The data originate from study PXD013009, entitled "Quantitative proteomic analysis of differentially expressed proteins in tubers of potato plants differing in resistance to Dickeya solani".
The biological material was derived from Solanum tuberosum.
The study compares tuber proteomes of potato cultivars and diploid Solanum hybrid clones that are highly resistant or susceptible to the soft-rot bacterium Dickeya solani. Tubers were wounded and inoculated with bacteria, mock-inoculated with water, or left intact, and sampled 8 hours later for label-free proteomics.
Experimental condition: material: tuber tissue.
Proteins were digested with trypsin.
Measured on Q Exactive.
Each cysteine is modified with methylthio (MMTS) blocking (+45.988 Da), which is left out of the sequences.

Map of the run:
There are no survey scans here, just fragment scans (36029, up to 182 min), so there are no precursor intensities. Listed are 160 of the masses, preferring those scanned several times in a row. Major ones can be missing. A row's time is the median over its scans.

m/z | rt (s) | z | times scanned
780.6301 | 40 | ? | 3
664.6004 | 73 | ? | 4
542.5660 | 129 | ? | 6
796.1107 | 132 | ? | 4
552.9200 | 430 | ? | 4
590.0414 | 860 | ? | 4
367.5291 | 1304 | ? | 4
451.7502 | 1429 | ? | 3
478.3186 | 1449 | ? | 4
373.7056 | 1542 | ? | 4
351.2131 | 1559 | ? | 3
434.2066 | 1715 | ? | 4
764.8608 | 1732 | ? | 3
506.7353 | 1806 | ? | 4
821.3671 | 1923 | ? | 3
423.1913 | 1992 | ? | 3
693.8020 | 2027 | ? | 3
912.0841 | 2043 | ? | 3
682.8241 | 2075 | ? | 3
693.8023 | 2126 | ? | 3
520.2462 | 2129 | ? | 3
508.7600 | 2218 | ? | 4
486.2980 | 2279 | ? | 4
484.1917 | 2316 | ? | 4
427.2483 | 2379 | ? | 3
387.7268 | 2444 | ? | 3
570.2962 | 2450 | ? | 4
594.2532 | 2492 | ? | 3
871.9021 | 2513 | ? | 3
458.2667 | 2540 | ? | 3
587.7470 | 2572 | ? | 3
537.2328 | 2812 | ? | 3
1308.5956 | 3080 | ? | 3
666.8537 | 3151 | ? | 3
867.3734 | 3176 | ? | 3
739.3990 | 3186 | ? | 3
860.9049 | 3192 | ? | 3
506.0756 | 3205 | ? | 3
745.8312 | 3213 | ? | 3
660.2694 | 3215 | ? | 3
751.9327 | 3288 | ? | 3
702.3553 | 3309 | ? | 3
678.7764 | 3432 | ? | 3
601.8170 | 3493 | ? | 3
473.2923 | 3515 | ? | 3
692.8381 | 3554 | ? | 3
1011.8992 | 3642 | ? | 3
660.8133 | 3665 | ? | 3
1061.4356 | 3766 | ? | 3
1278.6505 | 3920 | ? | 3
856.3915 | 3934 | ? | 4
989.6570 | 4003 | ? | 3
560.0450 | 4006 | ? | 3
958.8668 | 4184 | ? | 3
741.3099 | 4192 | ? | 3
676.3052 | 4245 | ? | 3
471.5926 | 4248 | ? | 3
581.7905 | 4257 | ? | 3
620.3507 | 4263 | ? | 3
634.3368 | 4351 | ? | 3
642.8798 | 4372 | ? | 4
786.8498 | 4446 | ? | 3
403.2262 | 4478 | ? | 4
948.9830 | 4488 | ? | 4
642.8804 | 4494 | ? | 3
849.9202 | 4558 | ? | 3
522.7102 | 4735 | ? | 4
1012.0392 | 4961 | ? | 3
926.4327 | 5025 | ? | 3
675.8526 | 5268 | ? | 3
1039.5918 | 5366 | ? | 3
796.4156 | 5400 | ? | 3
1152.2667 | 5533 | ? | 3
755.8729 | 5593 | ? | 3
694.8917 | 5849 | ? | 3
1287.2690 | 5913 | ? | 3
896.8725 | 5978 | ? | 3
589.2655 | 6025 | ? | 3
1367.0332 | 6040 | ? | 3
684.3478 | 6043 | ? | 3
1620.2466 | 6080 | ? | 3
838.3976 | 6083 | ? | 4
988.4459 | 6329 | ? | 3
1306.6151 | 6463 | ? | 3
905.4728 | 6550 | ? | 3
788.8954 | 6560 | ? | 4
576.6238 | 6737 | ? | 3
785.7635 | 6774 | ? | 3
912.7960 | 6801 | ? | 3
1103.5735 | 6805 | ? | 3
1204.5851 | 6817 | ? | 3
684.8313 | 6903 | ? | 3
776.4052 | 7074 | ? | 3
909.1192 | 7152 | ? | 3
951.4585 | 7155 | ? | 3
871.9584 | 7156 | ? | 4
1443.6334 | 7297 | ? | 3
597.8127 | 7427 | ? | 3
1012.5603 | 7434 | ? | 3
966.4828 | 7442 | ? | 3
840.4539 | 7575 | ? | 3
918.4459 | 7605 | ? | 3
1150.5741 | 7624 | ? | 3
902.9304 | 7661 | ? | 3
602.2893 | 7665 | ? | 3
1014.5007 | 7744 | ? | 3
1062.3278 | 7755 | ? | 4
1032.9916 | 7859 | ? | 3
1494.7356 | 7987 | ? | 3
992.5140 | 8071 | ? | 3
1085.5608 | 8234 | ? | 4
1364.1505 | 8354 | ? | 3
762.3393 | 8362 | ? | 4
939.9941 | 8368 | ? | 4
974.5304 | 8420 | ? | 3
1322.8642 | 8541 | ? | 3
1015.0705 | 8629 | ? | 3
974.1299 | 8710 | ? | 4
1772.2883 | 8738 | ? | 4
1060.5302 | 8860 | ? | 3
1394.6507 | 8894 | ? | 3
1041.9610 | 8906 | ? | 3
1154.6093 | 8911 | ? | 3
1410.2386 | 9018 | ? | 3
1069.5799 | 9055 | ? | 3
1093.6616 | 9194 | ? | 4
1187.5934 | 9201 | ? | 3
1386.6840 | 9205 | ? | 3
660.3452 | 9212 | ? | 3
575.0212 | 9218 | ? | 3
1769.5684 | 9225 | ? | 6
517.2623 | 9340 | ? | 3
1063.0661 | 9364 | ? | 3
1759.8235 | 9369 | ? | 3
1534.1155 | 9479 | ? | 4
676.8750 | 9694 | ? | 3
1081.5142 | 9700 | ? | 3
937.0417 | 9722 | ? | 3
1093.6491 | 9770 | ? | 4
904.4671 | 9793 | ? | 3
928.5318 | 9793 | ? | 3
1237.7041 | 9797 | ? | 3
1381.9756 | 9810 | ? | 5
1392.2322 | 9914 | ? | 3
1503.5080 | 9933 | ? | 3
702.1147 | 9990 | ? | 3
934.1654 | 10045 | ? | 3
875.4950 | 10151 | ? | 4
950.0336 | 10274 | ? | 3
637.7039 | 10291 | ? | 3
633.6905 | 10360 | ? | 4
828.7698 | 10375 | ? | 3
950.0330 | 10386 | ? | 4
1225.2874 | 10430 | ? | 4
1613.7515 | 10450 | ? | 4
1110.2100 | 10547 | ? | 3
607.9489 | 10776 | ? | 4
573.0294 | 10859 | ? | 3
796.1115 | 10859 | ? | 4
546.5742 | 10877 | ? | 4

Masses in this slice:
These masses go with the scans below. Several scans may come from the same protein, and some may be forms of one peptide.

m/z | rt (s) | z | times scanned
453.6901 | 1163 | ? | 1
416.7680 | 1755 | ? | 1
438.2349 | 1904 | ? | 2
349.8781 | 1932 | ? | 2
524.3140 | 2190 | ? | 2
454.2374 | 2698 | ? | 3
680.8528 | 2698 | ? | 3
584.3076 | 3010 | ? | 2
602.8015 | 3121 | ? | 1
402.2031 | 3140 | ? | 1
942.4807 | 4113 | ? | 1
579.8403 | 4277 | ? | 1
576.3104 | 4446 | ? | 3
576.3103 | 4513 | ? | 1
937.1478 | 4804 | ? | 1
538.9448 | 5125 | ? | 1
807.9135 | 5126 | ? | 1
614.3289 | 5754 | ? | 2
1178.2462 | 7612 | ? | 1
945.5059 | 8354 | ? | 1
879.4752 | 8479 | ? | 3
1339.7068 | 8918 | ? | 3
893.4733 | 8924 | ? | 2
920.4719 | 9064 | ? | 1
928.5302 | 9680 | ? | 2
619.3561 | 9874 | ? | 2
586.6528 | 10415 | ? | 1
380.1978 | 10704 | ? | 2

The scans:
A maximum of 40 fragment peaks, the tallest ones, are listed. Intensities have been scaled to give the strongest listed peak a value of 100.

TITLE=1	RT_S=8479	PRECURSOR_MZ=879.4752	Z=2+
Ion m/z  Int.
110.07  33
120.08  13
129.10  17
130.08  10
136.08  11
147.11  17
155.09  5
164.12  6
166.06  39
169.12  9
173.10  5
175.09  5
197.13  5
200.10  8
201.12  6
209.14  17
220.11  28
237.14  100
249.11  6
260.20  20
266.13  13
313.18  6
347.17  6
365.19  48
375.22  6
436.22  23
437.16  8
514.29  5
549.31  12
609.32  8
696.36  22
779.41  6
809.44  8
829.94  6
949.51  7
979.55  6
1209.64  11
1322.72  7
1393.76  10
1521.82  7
Fragment assignments: y1 (147.11); y2 (260.20); y3 (375.22); y5 (609.32); y6 (696.36); y7 (809.44); y9 (979.55); y11 (1209.64); y12 (1322.72); y13 (1393.76); y14 (1521.82); y15++ (829.94); b2 (237.14); b5 (549.31); b7 (779.41); b9 (949.51); a2 (209.14); internal QA (200.10); internal HQ (266.13); internal QAL (313.18); imm H (110.07); imm F (120.08)
Call: VHQALTEVAISSFDIK
P(correct): 0.99

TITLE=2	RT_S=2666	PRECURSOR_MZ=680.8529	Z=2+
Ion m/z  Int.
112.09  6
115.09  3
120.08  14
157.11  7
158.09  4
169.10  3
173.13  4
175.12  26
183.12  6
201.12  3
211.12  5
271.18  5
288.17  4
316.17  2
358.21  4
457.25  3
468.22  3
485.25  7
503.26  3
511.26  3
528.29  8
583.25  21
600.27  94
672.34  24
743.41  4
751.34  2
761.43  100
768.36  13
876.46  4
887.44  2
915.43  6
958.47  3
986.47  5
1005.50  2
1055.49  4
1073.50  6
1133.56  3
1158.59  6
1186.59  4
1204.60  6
Fragment assignments: y1 (175.12); y7 (761.43); y8 (876.46); y9 (1005.50); y9++ (503.26); y10 (1133.56); y11 (1204.60); b4 (485.25); b5 (600.27); b7 (768.36); b8 (915.43); b9 (986.47); b10 (1073.50); b11 (1186.59); y1-H2O (157.11); y1-NH3 (158.09); y2-NH3 (271.18); y3-NH3 (358.21); y7-H2O (743.41); b2-NH3 (211.12); b4-NH3 (468.22); b5-NH3 (583.25); b7-NH3 (751.34); b10-H2O (1055.49); a4 (457.25); a8 (887.44); a9 (958.47); a11 (1158.59); precursor-NH3++ (672.34); internal SI-CO (173.13); internal SI (201.12); internal PAF (316.17); imm R-NH3 (112.09); imm F (120.08)
Call: RAQEDPAFASIR
P(correct): 0.99

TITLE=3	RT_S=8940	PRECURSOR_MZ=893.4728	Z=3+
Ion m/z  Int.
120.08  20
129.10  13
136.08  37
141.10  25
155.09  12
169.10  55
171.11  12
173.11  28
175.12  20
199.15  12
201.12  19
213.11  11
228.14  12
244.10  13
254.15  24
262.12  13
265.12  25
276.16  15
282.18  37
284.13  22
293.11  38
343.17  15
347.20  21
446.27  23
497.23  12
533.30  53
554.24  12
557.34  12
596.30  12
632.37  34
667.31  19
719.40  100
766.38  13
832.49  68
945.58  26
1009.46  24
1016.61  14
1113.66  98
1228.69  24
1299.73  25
Fragment assignments: y1 (175.12); y2 (276.16); y3 (347.20); y4 (446.27); y5 (533.30); y6 (632.37); y7 (719.40); y8 (832.49); y9 (945.58); y10 (1016.61); y11 (1113.66); y11++ (557.34); y12 (1228.69); y13 (1299.73); b2 (293.11); b5 (667.31); b6 (766.38); b9 (1009.46); a2 (265.12); internal PA-CO (141.10); internal PA (169.10); internal AV (171.11); internal NL (228.14); internal FN (262.12); internal PAL (282.18); internal ADP (284.13); imm F (120.08); imm Y (136.08)
Call: YEFNLVDGAVATVADPALLSVSVATR
P(correct): 0.99

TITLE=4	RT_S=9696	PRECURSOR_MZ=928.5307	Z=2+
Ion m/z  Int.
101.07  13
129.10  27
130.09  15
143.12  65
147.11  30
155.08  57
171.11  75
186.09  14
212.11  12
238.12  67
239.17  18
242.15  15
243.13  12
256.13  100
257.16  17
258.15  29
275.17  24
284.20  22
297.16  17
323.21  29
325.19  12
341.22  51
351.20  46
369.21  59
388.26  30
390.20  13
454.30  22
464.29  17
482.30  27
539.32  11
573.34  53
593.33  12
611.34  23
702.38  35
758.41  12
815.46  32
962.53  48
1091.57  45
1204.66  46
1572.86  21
Fragment assignments: y1 (147.11); y2 (275.17); y3 (388.26); y5 (573.34); y6 (702.38); y7 (815.46); y8 (962.53); y9 (1091.57); y10 (1204.66); y14 (1572.86); b2 (171.11); b3 (284.20); b6 (539.32); y1-NH3 (130.09); y2-NH3 (258.15); a2 (143.12); internal PG (155.08); internal PGT-H2O (238.12); internal QL (242.15); internal LE (243.13); internal PGT (256.13); internal IPGT (369.21); internal LEF (390.20); internal PGTIL (482.30); internal PGTILE (611.34)
Call: GIIPGTILEFLEGQLQK
P(correct): 0.95

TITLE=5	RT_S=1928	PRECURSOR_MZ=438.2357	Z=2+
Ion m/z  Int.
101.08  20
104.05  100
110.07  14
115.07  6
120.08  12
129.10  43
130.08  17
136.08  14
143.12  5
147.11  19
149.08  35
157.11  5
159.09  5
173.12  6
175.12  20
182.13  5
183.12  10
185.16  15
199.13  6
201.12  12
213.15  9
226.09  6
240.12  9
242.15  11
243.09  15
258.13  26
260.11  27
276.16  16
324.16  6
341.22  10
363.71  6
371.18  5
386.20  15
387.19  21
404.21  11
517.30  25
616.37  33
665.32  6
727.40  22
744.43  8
Fragment assignments: y1 (147.11); y2 (276.16); y3 (404.21); y4 (517.30); y5 (616.37); y6 (744.43); b2 (260.11); y3-H2O (386.20); y3-NH3 (387.19); y6-NH3 (727.40); y6-H2O++ (363.71); internal LQ (242.15); internal QVL (341.22); imm M (104.05)
Call: MQVLQEK
P(correct): 0.99

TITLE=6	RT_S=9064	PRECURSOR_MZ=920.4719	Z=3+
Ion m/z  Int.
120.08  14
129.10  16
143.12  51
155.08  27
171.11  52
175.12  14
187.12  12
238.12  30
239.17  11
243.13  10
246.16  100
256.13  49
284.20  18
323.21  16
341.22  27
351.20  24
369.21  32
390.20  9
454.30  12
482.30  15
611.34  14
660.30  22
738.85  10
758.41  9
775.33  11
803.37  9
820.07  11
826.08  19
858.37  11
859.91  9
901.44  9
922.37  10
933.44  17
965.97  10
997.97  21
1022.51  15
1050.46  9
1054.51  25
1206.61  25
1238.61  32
Compared with scan 4, the neutral mass is about 903.35 Da heavier. Recurring here: scan 4's b2 and b3. Shifted by that mass: scan 4's y1 to 1050.46 (y9 here).
Fragment assignments: y1 (175.12); y2 (246.16); y6 (660.30); y7 (775.33); y8 (922.37); y9 (1050.46); y13++ (738.85); y14++ (803.37); y15++ (859.91); y16++ (933.44); y17++ (997.97); y18++ (1054.51); y22++ (1238.61); y22+++ (826.08); b2 (171.11); b3 (284.20); y8-CH4SO (858.37); y16-CH4SO++ (901.44); y17-CH4SO++ (965.97); y18-CH4SO++ (1022.51); y22-CH4SO++ (1206.61); a2 (143.12); internal PG (155.08); internal LE (243.13); internal PGT (256.13); internal IPGT (369.21); internal LEF (390.20); internal PGTIL (482.30); internal PGTILE (611.34); imm F (120.08)
Call: GIIPGTILEFLEGQLQKM(+15.99)DNNADAR
P(correct): 0.99

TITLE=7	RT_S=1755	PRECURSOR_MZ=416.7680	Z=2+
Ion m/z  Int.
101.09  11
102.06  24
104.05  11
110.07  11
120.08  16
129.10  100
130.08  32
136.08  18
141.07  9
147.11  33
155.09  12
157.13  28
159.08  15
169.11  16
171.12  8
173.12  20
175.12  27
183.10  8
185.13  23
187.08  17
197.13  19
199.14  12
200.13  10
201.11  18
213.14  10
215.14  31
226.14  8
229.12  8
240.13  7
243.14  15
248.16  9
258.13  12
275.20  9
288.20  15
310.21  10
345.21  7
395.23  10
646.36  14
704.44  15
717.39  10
Fragment assignments: y1 (147.11); y2 (248.16); y3 (395.23); y6 (704.44); y1-H2O (129.10); imm F (120.08)
Call: KPVIFTK
P(correct): 0.75
Lower-ranked matches: something unlisted (prob. 0.25)

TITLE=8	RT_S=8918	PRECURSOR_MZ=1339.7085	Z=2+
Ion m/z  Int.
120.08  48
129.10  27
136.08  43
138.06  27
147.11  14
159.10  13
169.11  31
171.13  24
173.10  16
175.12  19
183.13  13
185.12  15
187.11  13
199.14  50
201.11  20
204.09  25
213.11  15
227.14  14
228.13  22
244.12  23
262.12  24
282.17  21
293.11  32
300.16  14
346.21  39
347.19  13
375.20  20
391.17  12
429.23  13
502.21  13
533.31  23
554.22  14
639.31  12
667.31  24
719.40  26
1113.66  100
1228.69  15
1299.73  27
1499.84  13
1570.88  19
The same neutral mass as scan 3, at another charge and at about the same time. The peaks in common include scan 3's b2, b5, y1, y5, y7, y11, y12 and y13.
Fragment assignments: y1 (175.12); y5 (533.31); y7 (719.40); y11 (1113.66); y12 (1228.69); y13 (1299.73); y15 (1499.84); y16 (1570.88); b2 (293.11); b4 (554.22); b5 (667.31); a5 (639.31); internal NL (228.13); internal FN (262.12); internal FNL (375.20); imm F (120.08); imm Y (136.08)
Call: YEFNLVDGAVATVADPALLSVSVATR
P(correct): 0.90

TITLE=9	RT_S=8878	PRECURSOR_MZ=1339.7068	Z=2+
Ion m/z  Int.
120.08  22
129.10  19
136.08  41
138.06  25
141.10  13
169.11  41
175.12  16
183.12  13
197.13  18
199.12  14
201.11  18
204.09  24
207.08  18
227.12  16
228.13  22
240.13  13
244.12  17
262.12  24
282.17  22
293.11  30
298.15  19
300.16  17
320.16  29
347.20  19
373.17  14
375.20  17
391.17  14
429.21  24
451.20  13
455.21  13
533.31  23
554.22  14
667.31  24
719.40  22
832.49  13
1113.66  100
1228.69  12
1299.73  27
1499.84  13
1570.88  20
The same neutral mass as scan 3, in a different charge state. The peaks in common include that scan's b5, y1, y5, y7, y8, y11, y12 and y13.
Fragment assignments: y1 (175.12); y5 (533.31); y7 (719.40); y8 (832.49); y11 (1113.66); y12 (1228.69); y13 (1299.73); y15 (1499.84); y16 (1570.88); b2 (293.11); b4 (554.22); b5 (667.31); internal NL (228.13); internal FN (262.12); internal FNL (375.20); imm F (120.08); imm Y (136.08)
Call: YEFNLVDGAVATVADPALLSVSVATR
P(correct): 0.99

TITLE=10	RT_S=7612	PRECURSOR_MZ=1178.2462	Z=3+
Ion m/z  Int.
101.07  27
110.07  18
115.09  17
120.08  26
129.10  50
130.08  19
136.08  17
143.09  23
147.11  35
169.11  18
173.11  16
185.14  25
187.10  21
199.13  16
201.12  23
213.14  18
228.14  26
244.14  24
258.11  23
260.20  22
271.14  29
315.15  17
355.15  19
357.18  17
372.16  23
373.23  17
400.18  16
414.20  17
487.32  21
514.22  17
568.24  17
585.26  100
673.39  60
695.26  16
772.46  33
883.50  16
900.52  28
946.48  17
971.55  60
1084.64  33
Fragment assignments: y1 (147.11); y2 (260.20); y4 (487.32); y6 (673.39); y7 (772.46); y8 (900.52); y9 (971.55); y10 (1084.64); b2 (228.14); b3 (357.18); y8-NH3 (883.50); internal VGEN (400.18)
Call: VQENALTDTTTKADDASEANMELLAQVGENLLK
P(correct): 0.90

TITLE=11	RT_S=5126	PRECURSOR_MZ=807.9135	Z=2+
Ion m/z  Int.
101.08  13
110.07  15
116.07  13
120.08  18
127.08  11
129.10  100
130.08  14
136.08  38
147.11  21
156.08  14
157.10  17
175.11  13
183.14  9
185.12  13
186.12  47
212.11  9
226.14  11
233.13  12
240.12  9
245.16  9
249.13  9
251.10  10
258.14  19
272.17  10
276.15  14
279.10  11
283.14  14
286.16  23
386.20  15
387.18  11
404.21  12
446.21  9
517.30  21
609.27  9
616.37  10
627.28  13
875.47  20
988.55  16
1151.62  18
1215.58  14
Against scan 5, this peptide measures about 739.36 Da heavier. Recurring here: that scan's y3, y4 and y5.
Fragment assignments: y3 (404.21); y4 (517.30); y5 (616.37); y7 (875.47); y8 (988.55); y9 (1151.62); b5 (627.28); y1-H2O (129.10); y3-H2O (386.20); b4-H2O (446.21); b5-H2O (609.27); a2 (251.10); imm Y (136.08)
Call: YDGKYLMQVLQEK
P(correct): 0.99

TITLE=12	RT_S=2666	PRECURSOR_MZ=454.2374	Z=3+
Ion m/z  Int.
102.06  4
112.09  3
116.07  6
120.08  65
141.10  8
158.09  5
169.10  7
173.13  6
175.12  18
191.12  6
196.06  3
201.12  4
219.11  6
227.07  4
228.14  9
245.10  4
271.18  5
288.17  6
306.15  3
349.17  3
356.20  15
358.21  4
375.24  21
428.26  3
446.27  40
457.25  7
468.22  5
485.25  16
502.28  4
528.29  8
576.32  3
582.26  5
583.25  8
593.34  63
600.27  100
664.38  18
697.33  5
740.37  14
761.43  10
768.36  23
Same neutral mass as scan 2, at another charge and at about the same time. Shared peaks include scan 2's b4, b5, b7, y1 and y7.
Fragment assignments: y1 (175.12); y3 (375.24); y4 (446.27); y5 (593.34); y6 (664.38); y7 (761.43); b2 (228.14); b3 (356.20); b4 (485.25); b5 (600.27); b6 (697.33); b6++ (349.17); b7 (768.36); y1-NH3 (158.09); y2-NH3 (271.18); y3-NH3 (358.21); y4-H2O (428.26); y5-NH3 (576.32); b4-NH3 (468.22); b5-H2O (582.26); b5-NH3 (583.25); a4 (457.25); a7 (740.37); internal PA-CO (141.10); internal PA (169.10); internal SI-CO (173.13); internal AF-CO (191.12); internal SI (201.12); internal AF (219.11); internal FAS (306.15); imm E (102.06); imm R-NH3 (112.09); imm F (120.08)
Call: RAQEDPAFASIR
P(correct): 0.99

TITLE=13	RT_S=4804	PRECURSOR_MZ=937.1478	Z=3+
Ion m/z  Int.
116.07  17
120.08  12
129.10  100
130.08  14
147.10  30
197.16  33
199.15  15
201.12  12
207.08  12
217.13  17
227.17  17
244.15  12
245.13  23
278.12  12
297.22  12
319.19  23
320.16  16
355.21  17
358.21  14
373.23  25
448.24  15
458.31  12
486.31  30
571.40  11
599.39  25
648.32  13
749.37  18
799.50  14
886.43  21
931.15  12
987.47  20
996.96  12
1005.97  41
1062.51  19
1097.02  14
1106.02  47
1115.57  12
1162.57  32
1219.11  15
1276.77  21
Fragment assignments: y4 (448.24); y6 (648.32); y7 (749.37); y8 (886.43); y9 (987.47); y10 (1115.57); y19++ (1005.97); y20++ (1062.51); y21++ (1106.02); y22++ (1162.57); y23++ (1219.11); b3 (373.23); b4 (486.31); b5 (599.39); y1-H2O (129.10); y19-H2O++ (996.96); y21-H2O++ (1097.02); a5 (571.40); precursor-H2O+++ (931.15); internal ML (245.13); internal MLL (358.21); imm F (120.08)
Call: KMLLLSLGTGTTSEFDKTHTAEETAK
P(correct): 0.90

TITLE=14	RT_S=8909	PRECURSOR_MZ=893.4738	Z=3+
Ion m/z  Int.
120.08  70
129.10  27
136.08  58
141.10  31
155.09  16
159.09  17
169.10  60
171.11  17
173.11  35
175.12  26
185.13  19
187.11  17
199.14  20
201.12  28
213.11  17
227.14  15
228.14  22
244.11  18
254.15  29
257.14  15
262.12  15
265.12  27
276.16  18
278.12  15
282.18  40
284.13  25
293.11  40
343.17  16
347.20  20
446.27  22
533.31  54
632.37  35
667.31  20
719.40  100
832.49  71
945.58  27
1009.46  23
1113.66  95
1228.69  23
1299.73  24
Same neutral mass as scan 9, in a different charge state. The peaks in common include scan 9's b5, y1, y5, y7, y8, y11, y12 and y13.
Fragment assignments: y1 (175.12); y3 (347.20); y4 (446.27); y5 (533.31); y6 (632.37); y7 (719.40); y8 (832.49); y9 (945.58); y11 (1113.66); y12 (1228.69); y13 (1299.73); b2 (293.11); b5 (667.31); b9 (1009.46); a2 (265.12); internal AV (171.11); internal TV (201.12); internal NL (228.14); internal FN (262.12); internal PAL (282.18); internal ADP (284.13); imm F (120.08); imm Y (136.08)
Call: YEFNLVDGAVATVADPALLSVSVATR
P(correct): 0.99

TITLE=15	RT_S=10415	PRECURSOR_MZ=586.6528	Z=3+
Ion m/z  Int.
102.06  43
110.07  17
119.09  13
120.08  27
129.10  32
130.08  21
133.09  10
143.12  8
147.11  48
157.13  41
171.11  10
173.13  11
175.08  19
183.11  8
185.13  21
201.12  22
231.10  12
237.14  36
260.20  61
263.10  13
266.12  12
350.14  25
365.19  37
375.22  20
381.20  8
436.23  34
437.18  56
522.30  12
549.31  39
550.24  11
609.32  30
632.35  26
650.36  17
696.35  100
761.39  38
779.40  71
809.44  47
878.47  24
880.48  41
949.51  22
Same neutral mass as scan 1, at another charge, but 32 min later. Recurring here: that scan's b5, b7, b9, y2, y3, y5, y6 and y7.
Fragment assignments: y2 (260.20); y3 (375.22); y5 (609.32); y6 (696.35); y7 (809.44); y8 (880.48); b2 (237.14); b3 (365.19); b4 (436.23); b5 (549.31); b6 (650.36); b7 (779.40); b8 (878.47); b9 (949.51); b6-H2O (632.35); b7-H2O (761.39); b7-H2O++ (381.20); internal VA-CO (143.12); internal VA (171.11); internal IS-H2O (183.11); internal AL (185.13); internal IS (201.12); internal TE (231.10); internal FD (263.10); internal HQ (266.12); internal SFD (350.14); imm E (102.06); imm H (110.07); imm F (120.08)
Call: VHQALTEVAISSFDIK
P(correct): 0.99

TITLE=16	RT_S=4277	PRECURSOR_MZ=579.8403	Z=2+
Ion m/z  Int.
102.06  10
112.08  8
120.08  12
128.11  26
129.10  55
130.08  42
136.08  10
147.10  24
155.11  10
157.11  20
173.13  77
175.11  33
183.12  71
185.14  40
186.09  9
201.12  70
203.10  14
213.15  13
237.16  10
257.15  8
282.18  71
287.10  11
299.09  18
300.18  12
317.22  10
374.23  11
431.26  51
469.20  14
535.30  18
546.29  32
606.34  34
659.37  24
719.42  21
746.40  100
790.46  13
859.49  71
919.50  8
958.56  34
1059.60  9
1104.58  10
Fragment assignments: y3 (317.22); y5 (431.26); y6 (546.29); y7 (659.37); y8 (746.40); y9 (859.49); y10 (958.56); y11 (1059.60); b2 (201.12); y1-H2O (129.10); b3-H2O (282.18); a2 (173.13)
Call: VTVLSIDGGGIK
P(correct): 0.99

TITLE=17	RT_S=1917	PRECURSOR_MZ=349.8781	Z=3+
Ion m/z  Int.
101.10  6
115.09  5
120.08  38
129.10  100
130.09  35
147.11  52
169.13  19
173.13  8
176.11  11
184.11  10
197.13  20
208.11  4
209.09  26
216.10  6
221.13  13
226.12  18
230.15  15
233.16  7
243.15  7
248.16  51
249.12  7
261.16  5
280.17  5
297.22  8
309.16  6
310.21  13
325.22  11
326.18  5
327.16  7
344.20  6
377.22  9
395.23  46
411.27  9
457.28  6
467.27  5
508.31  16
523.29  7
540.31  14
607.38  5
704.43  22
Fragment assignments: y1 (147.11); y2 (248.16); y3 (395.23); y4 (508.31); y5 (607.38); y6 (704.43); b2 (216.10); b3 (344.20); b4++ (221.13); b5 (540.31); y1-NH3 (130.09); y2-H2O (230.15); y3-H2O (377.22); b3-H2O (326.18); b3-NH3 (327.16); b5-NH3 (523.29); internal PV-CO (169.13); internal PV (197.13); internal IF-CO (233.16); internal NK (243.15); internal IF (261.16); internal PVIF (457.28); imm F (120.08)
Call: TNKPVIFTK
P(correct): 0.99

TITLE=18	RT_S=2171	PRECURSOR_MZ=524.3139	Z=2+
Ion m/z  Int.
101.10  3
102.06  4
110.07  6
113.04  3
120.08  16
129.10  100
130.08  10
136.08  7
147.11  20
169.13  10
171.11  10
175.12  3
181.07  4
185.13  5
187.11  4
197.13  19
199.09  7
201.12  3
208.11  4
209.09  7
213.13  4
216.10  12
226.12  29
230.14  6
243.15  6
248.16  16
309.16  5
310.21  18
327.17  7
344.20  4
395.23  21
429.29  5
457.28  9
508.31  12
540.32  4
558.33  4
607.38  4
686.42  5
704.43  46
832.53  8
Same neutral mass as scan 17, in a different charge state, but 4 min later. The peaks in common include scan 17's b3, b5, y1, y2, y3, y4, y5 and y6.
Fragment assignments: y1 (147.11); y2 (248.16); y3 (395.23); y4 (508.31); y5 (607.38); y6 (704.43); y7 (832.53); b2 (216.10); b3 (344.20); b5 (540.32); y6-H2O (686.42); b3-NH3 (327.17); internal PVIF (457.28); internal PVIFT (558.33); imm F (120.08)
Call: TNKPVIFTK
P(correct): 0.99

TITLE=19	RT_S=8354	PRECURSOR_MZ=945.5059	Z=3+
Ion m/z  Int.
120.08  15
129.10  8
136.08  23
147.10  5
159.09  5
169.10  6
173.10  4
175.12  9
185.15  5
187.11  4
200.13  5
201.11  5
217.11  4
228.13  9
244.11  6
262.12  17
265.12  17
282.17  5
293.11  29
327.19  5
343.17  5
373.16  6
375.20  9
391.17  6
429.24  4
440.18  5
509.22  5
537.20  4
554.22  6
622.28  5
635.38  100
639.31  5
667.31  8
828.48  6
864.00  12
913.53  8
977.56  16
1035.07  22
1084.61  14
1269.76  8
Against scan 8, the neutral mass is about 156.09 Da heavier. Shared peaks include scan 8's b2, b4, b5 and y1. Shifted by that mass: that scan's y11 to 1269.76 (y12 here).
Fragment assignments: y1 (175.12); y12 (1269.76); y12++ (635.38); y16++ (828.48); y17++ (864.00); y18++ (913.53); y20++ (977.56); y21++ (1035.07); y22++ (1084.61); b2 (293.11); b3 (440.18); b4 (554.22); b5 (667.31); b4-NH3 (537.20); a2 (265.12); a5 (639.31); internal SV (187.11); internal NL (228.13); internal FN (262.12); internal FNL (375.20); imm F (120.08); imm Y (136.08)
Call: YEFNLVDGAVATVADPALLSVSVATRR
P(correct): 0.90

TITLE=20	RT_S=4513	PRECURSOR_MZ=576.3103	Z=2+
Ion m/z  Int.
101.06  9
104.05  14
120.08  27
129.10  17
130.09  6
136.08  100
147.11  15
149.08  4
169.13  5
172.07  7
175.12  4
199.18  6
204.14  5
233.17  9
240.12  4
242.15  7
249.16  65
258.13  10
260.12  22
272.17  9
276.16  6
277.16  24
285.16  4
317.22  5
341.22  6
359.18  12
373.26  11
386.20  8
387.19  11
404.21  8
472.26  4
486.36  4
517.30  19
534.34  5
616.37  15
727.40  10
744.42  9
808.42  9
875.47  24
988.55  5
Relative to scan 5, the neutral mass is about 276.15 Da heavier. Shared peaks include scan 5's y1, y2, y3, y4, y5 and y6.
Fragment assignments: y1 (147.11); y2 (276.16); y3 (404.21); y4 (517.30); y5 (616.37); y6 (744.42); y7 (875.47); y8 (988.55); b2 (277.16); y1-NH3 (130.09); y3-H2O (386.20); y3-NH3 (387.19); y6-NH3 (727.40); a2 (249.16); internal LQ (242.15); internal MQV (359.18); internal LMQV (472.26); imm M (104.05); imm Y (136.08)
Call: YLMQVLQEK
P(correct): 0.99

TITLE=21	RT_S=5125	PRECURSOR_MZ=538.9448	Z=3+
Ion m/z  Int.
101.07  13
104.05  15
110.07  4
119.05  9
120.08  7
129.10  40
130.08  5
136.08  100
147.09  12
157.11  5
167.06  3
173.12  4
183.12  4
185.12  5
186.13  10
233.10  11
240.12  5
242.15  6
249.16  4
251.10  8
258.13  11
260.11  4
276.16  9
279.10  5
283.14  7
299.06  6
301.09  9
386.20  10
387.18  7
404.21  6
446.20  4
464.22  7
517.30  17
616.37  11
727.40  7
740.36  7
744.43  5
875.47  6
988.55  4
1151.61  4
Same neutral mass as scan 11, in a different charge state and at about the same time. Shared peaks include scan 11's y3, y4, y5, y7, y8 and y9.
Fragment assignments: y2 (276.16); y3 (404.21); y4 (517.30); y5 (616.37); y6 (744.43); y7 (875.47); y8 (988.55); y9 (1151.61); b2 (279.10); b4 (464.22); b6 (740.36); y1-H2O (129.10); y6-NH3 (727.40); b4-H2O (446.20); a2 (251.10); internal GK (186.13); internal LQ (242.15); imm M (104.05); imm Y (136.08)
Call: YDGKYLMQVLQEK
P(correct): 0.99

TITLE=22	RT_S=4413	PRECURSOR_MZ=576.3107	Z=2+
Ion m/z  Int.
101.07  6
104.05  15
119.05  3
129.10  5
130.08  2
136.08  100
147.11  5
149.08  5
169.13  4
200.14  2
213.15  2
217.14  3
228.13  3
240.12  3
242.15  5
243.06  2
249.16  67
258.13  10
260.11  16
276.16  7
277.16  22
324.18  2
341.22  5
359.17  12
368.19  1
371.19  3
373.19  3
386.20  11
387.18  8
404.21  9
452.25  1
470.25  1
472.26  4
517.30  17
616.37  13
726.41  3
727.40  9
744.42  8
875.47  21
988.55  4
The same precursor as scan 20, but 2 min earlier. Shared peaks include that scan's y1, y2, y3, y4, y5, y6, y7 and y8.
Fragment assignments: y1 (147.11); y2 (276.16); y3 (404.21); y4 (517.30); y5 (616.37); y6 (744.42); y7 (875.47); y8 (988.55); b2 (277.16); y1-H2O (129.10); y3-H2O (386.20); y6-H2O (726.41); y6-NH3 (727.40); a2 (249.16); internal QV-CO (200.14); internal QV (228.13); internal MQ (260.11); internal QVL (341.22); internal MQV (359.17); internal LQE (371.19); internal LMQ (373.19); internal LMQV (472.26); imm Q (101.07); imm M (104.05); imm Y (136.08)
Call: YLMQVLQEK
P(correct): 0.99

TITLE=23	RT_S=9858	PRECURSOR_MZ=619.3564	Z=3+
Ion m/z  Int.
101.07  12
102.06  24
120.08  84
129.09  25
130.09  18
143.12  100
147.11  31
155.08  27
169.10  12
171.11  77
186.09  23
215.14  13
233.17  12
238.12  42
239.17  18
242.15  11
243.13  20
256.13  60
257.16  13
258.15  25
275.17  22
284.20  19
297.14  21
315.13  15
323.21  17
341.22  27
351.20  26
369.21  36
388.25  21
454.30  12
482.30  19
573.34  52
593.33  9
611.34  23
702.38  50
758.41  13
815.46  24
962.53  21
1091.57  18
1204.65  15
The same neutral mass as scan 4, in a different charge state, but 3 min later. Shared peaks include that scan's y2, y3, y5, y6, y7, y8, y9 and y10.
Fragment assignments: y1 (147.11); y2 (275.17); y3 (388.25); y5 (573.34); y6 (702.38); y7 (815.46); y8 (962.53); y9 (1091.57); y10 (1204.65); b2 (171.11); b3 (284.20); y1-NH3 (130.09); y2-NH3 (258.15); a2 (143.12); internal PG (155.08); internal TI (215.14); internal QL (242.15); internal LE (243.13); internal PGT (256.13); internal EGQ (315.13); internal IPGT (369.21); internal PGTIL (482.30); internal PGTILE (611.34); imm Q (101.07); imm E (102.06); imm F (120.08)
Call: GIIPGTILEFLEGQLQK
P(correct): 0.98

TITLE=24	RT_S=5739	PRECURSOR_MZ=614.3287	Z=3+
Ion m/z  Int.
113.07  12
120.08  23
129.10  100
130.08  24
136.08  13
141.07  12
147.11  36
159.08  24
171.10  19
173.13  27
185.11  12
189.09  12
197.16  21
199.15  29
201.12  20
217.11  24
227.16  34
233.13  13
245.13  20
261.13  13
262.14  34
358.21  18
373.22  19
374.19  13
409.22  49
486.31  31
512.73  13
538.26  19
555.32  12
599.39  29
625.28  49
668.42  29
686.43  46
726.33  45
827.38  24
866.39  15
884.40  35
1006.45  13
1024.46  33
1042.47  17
Compared with scan 13, this peptide measures about 968.46 Da lighter. The peaks in common include scan 13's b4 and b5. Moved by the same mass: scan 13's y10 to 147.11 (y1 here).
Fragment assignments: y1 (147.11); y2 (262.14); y4 (538.26); y5 (625.28); y6 (726.33); y7 (827.38); y8 (884.40); y10 (1042.47); b4 (486.31); b5 (599.39); b6 (686.43); y1-H2O (129.10); y8-H2O (866.39); y10-H2O (1024.46); y10-H2O++ (512.73); b6-H2O (668.42); internal LS-CO (173.13); internal TS (189.09); internal LS (201.12); internal ML (245.13); internal MLL (358.21); imm F (120.08)
Call: KMLLLSLGTGTTSEFDK
P(correct): 0.99

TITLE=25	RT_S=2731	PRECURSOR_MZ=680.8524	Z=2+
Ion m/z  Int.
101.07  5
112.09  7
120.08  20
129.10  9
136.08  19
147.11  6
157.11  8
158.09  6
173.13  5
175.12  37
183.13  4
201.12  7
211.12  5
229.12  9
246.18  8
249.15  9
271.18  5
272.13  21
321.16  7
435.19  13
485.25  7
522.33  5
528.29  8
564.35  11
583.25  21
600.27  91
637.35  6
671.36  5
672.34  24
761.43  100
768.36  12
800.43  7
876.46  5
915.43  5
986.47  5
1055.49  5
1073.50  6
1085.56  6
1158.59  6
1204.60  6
The same neutral mass as scan 12, in a different charge state. The peaks in common include scan 12's b4, b5, b7, y1 and y7.
Fragment assignments: y1 (175.12); y7 (761.43); y8 (876.46); y11 (1204.60); b4 (485.25); b5 (600.27); b7 (768.36); b8 (915.43); b9 (986.47); b10 (1073.50); y1-H2O (157.11); y1-NH3 (158.09); y2-NH3 (271.18); b2-NH3 (211.12); b5-NH3 (583.25); b10-H2O (1055.49); precursor-NH3++ (672.34); internal SI-CO (173.13); internal SI (201.12); imm R-NH3 (112.09); imm F (120.08)
Call: RAQEDPAFASIR
P(correct): 0.99

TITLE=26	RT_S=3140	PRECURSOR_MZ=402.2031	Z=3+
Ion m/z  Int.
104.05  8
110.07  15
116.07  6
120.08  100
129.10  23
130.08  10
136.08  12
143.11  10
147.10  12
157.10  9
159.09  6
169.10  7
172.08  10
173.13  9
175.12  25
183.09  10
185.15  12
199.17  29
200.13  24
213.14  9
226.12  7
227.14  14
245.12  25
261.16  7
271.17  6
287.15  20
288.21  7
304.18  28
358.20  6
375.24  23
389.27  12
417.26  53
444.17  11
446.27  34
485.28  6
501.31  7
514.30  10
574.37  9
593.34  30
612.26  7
Compared with scan 25, the neutral mass is about 156.10 Da lighter. The peaks in common include that scan's y1. Shifted by that mass: scan 25's b5 to 444.17 (b4 here), b7 to 612.26 (b6 here).
Fragment assignments: y1 (175.12); y3 (375.24); y4 (446.27); y5 (593.34); b4 (444.17); b6 (612.26); imm F (120.08)
Call: AQEDPAFASIR
P(correct): 0.99

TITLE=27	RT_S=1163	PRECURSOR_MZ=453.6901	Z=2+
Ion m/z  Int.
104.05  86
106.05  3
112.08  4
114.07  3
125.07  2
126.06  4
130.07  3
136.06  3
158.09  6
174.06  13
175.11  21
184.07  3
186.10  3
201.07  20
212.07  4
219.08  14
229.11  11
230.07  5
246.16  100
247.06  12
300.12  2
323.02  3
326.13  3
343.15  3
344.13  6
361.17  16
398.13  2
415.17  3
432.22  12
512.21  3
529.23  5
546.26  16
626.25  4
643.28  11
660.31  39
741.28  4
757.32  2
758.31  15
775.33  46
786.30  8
Compared with scan 6, this peptide measures about 1853.03 Da lighter. Recurring here: scan 6's y2, y6 and y7.
Fragment assignments: y2 (246.16); y4 (432.22); y5 (546.26); y6 (660.31); y7 (775.33); y1-NH3 (158.09); y5-NH3 (529.23); y6-NH3 (643.28); y7-H2O (757.32); y7-NH3 (758.31); a2 (219.08); imm M (104.05)
Call: MDNNADAR
P(correct): 0.95

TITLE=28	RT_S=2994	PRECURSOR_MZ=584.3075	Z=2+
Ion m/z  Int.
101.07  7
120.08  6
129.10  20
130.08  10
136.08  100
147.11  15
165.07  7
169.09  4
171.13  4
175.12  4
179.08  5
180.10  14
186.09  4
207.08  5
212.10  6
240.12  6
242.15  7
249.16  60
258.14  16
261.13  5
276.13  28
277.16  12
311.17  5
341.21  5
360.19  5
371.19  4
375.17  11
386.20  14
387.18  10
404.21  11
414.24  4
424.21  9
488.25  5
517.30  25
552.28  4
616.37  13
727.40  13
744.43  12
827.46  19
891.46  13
Relative to scan 22, this peptide measures about 15.99 Da heavier. The peaks in common include scan 22's b2, y3, y4, y5 and y6. Shifted by that mass: scan 22's y7 to 891.46.
Fragment assignments: y3 (404.21); y4 (517.30); y5 (616.37); y6 (744.43); y7 (891.46); b2 (277.16); y6-NH3 (727.40); y7-CH4SO (827.46); b3-CH4SO (360.19); b4-CH4SO (488.25); a2 (249.16); internal LQ (242.15); internal LQE (371.19); internal M(+15.99)QV (375.17); imm Y (136.08)
Call: YLM(+15.99)QVLQEK
P(correct): 0.99

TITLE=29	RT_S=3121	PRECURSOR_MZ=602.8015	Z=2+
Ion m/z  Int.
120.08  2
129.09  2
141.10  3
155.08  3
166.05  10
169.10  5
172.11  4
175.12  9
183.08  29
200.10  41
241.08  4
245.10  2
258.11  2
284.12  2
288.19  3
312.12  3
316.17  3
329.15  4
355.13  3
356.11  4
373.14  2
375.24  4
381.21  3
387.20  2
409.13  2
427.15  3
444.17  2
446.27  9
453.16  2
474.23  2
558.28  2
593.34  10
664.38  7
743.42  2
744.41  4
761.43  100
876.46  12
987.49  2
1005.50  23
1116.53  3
Same neutral mass as scan 26, at another charge and at about the same time. The peaks in common include that scan's b4, y1, y3, y4 and y5.
Fragment assignments: y1 (175.12); y3 (375.24); y4 (446.27); y5 (593.34); y6 (664.38); y7 (761.43); y8 (876.46); y9 (1005.50); b2 (200.10); b3 (329.15); b4 (444.17); y7-H2O (743.42); y7-NH3 (744.41); y9-H2O (987.49); y10-NH3 (1116.53); y10-H2O++ (558.28); b2-NH3 (183.08); b3-NH3 (312.12); b4-NH3 (427.15); a2 (172.11); internal PA (169.10); internal QE (258.11); internal DPA (284.12); internal PAF (316.17); internal PAFA (387.20); internal PAFAS (474.23)
Call: AQEDPAFASIR
P(correct): 0.99

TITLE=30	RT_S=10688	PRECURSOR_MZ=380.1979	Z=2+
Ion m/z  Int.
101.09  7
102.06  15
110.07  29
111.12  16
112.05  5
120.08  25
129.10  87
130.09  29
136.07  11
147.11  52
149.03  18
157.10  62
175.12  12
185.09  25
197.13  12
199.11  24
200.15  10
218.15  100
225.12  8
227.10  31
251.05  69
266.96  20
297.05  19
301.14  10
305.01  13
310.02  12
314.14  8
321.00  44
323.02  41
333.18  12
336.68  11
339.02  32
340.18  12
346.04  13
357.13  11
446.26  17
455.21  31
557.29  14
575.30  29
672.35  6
Fragment assignments: y1 (147.11); y2 (218.15); y3 (333.18); y4 (446.26); y5 (575.30); y6 (672.35); y6++ (336.68); b2 (185.09); b3 (314.14); y1-H2O (129.10); y1-NH3 (130.09); y5-H2O (557.29); a2 (157.10); internal PELD (455.21); imm E (102.06)
Call: SPELDAK
P(correct): 0.99

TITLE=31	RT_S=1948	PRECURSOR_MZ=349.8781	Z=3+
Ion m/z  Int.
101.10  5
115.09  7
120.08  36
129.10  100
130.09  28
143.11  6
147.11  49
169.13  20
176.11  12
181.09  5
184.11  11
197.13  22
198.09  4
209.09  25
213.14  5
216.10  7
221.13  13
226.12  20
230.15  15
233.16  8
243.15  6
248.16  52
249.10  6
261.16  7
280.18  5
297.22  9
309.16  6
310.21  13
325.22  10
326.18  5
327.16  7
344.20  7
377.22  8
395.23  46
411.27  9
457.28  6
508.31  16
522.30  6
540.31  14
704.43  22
Same precursor as scan 17. The peaks in common include scan 17's b3, b4++, b5, y1, y2, y3, y4 and y6.
Fragment assignments: y1 (147.11); y2 (248.16); y3 (395.23); y4 (508.31); y6 (704.43); b2 (216.10); b3 (344.20); b4++ (221.13); b5 (540.31); y1-H2O (129.10); y1-NH3 (130.09); y2-H2O (230.15); y3-H2O (377.22); b3-H2O (326.18); b3-NH3 (327.16); b5-H2O (522.30); internal PV-CO (169.13); internal PV (197.13); internal IF-CO (233.16); internal NK (243.15); internal IF (261.16); internal PVIF (457.28); imm F (120.08)
Call: TNKPVIFTK
P(correct): 0.99

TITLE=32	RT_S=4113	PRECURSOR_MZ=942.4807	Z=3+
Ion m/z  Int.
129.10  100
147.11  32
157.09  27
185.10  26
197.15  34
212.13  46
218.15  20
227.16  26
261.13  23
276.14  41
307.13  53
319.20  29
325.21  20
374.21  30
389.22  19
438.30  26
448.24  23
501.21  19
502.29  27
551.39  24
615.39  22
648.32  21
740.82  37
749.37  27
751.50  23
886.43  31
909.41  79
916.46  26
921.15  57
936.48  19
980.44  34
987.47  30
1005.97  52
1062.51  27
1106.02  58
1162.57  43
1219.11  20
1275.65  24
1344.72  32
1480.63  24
Against scan 13, this peptide measures about 16.00 Da heavier. Recurring here: that scan's y7, y8, y9, y19++, y20++, y21++, y22++ and y23++. Shifted by that mass: scan 13's b3 to 389.22, b5 to 615.39.
Fragment assignments: y1 (147.11); y2 (218.15); y3 (319.20); y4 (448.24); y6 (648.32); y7 (749.37); y8 (886.43); y9 (987.47); y19++ (1005.97); y20++ (1062.51); y21++ (1106.02); y22++ (1162.57); y23++ (1219.11); y24++ (1275.65); b2 (276.14); b3 (389.22); b5 (615.39); y1-H2O (129.10); b4-CH4SO (438.30); precursor-CH4SO+++ (921.15); precursor-H2O+++ (936.48); internal M(+15.99)L (261.13); internal M(+15.99)LL (374.21)
Call: KM(+15.99)LLLSLGTGTTSEFDKTHTAEETAK
P(correct): 0.99

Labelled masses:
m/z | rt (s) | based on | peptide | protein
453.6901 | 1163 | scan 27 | MDNNADAR | Patatin group A-2 (Q2MY59) (or a close relative)
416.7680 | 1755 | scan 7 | KPVIFTK (uncertain) | Patatin group A-2 (Q2MY59) (or a close relative), if the peptide is right
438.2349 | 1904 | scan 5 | MQVLQEK | Patatin group A-2 (Q2MY59) (or a close relative)
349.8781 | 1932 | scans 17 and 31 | TNKPVIFTK | Patatin group A-2 (Q2MY59) (or a close relative)
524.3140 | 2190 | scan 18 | TNKPVIFTK | Patatin group A-2 (Q2MY59) (or a close relative)
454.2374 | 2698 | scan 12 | RAQEDPAFASIR | Patatin group A-2 (Q2MY59) (or a close relative)
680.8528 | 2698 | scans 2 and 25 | RAQEDPAFASIR | Patatin group A-2 (Q2MY59) (or a close relative)
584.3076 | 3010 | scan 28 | YLM(+15.99)QVLQEK | Patatin group A-2 (Q2MY59) (or a close relative)
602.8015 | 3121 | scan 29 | AQEDPAFASIR | Patatin group A-2 (Q2MY59) (or a close relative)
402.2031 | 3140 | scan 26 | AQEDPAFASIR | Patatin group A-2 (Q2MY59) (or a close relative)
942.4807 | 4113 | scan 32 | KM(+15.99)LLLSLGTGTTSEFDKTHTAEETAK | Patatin group A-2 (Q2MY59) (or a close relative)
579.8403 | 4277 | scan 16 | VTVLSIDGGGIK | Patatin group A-2 (Q2MY59) (or a close relative)
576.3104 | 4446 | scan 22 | YLMQVLQEK | Patatin group A-2 (Q2MY59) (or a close relative)
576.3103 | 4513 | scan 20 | YLMQVLQEK | Patatin group A-2 (Q2MY59) (or a close relative)
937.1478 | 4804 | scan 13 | KMLLLSLGTGTTSEFDKTHTAEETAK | Patatin group A-2 (Q2MY59) (or a close relative)
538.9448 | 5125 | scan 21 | YDGKYLMQVLQEK | Patatin group A-2 (Q2MY59) (or a close relative)
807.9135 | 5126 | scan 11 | YDGKYLMQVLQEK | Patatin group A-2 (Q2MY59) (or a close relative)
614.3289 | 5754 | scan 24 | KMLLLSLGTGTTSEFDK | Patatin group A-2 (Q2MY59) (or a close relative)
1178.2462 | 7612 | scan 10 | VQENALTDTTTKADDASEANMELLAQVGENLLK | a variant or close relative of Patatin group A-2 (Q2MY59)
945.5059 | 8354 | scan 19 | YEFNLVDGAVATVADPALLSVSVATRR | Patatin group A-2 (Q2MY59) (or a close relative)
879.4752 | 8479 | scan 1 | VHQALTEVAISSFDIK | Patatin group A-2 (Q2MY59) (or a close relative)
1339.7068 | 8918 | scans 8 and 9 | YEFNLVDGAVATVADPALLSVSVATR | Patatin group A-2 (Q2MY59) (or a close relative)
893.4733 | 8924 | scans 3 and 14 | YEFNLVDGAVATVADPALLSVSVATR | Patatin group A-2 (Q2MY59) (or a close relative)
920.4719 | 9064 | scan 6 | GIIPGTILEFLEGQLQKM(+15.99)DNNADAR | Patatin group A-2 (Q2MY59) (or a close relative)
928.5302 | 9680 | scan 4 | GIIPGTILEFLEGQLQK | Patatin group A-2 (Q2MY59) (or a close relative)
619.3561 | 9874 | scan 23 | GIIPGTILEFLEGQLQK | Patatin group A-2 (Q2MY59) (or a close relative)
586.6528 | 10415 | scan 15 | VHQALTEVAISSFDIK | Patatin group A-2 (Q2MY59) (or a close relative)
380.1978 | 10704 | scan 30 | SPELDAK | Patatin group A-2 (Q2MY59) (or a close relative)

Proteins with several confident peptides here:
- Scans 1, 2, 3, 4, 5, 6, 8, 9, 10, 11, 12, 13, 14, 15, 16, 17, 18, 19, 20, 21, 22, 23, 24, 25, 26, 27, 28, 29, 30, 31 and 32: 17 peptides of Patatin group A-2 (Q2MY59) or of its close relatives. Scan 7 may belong here too.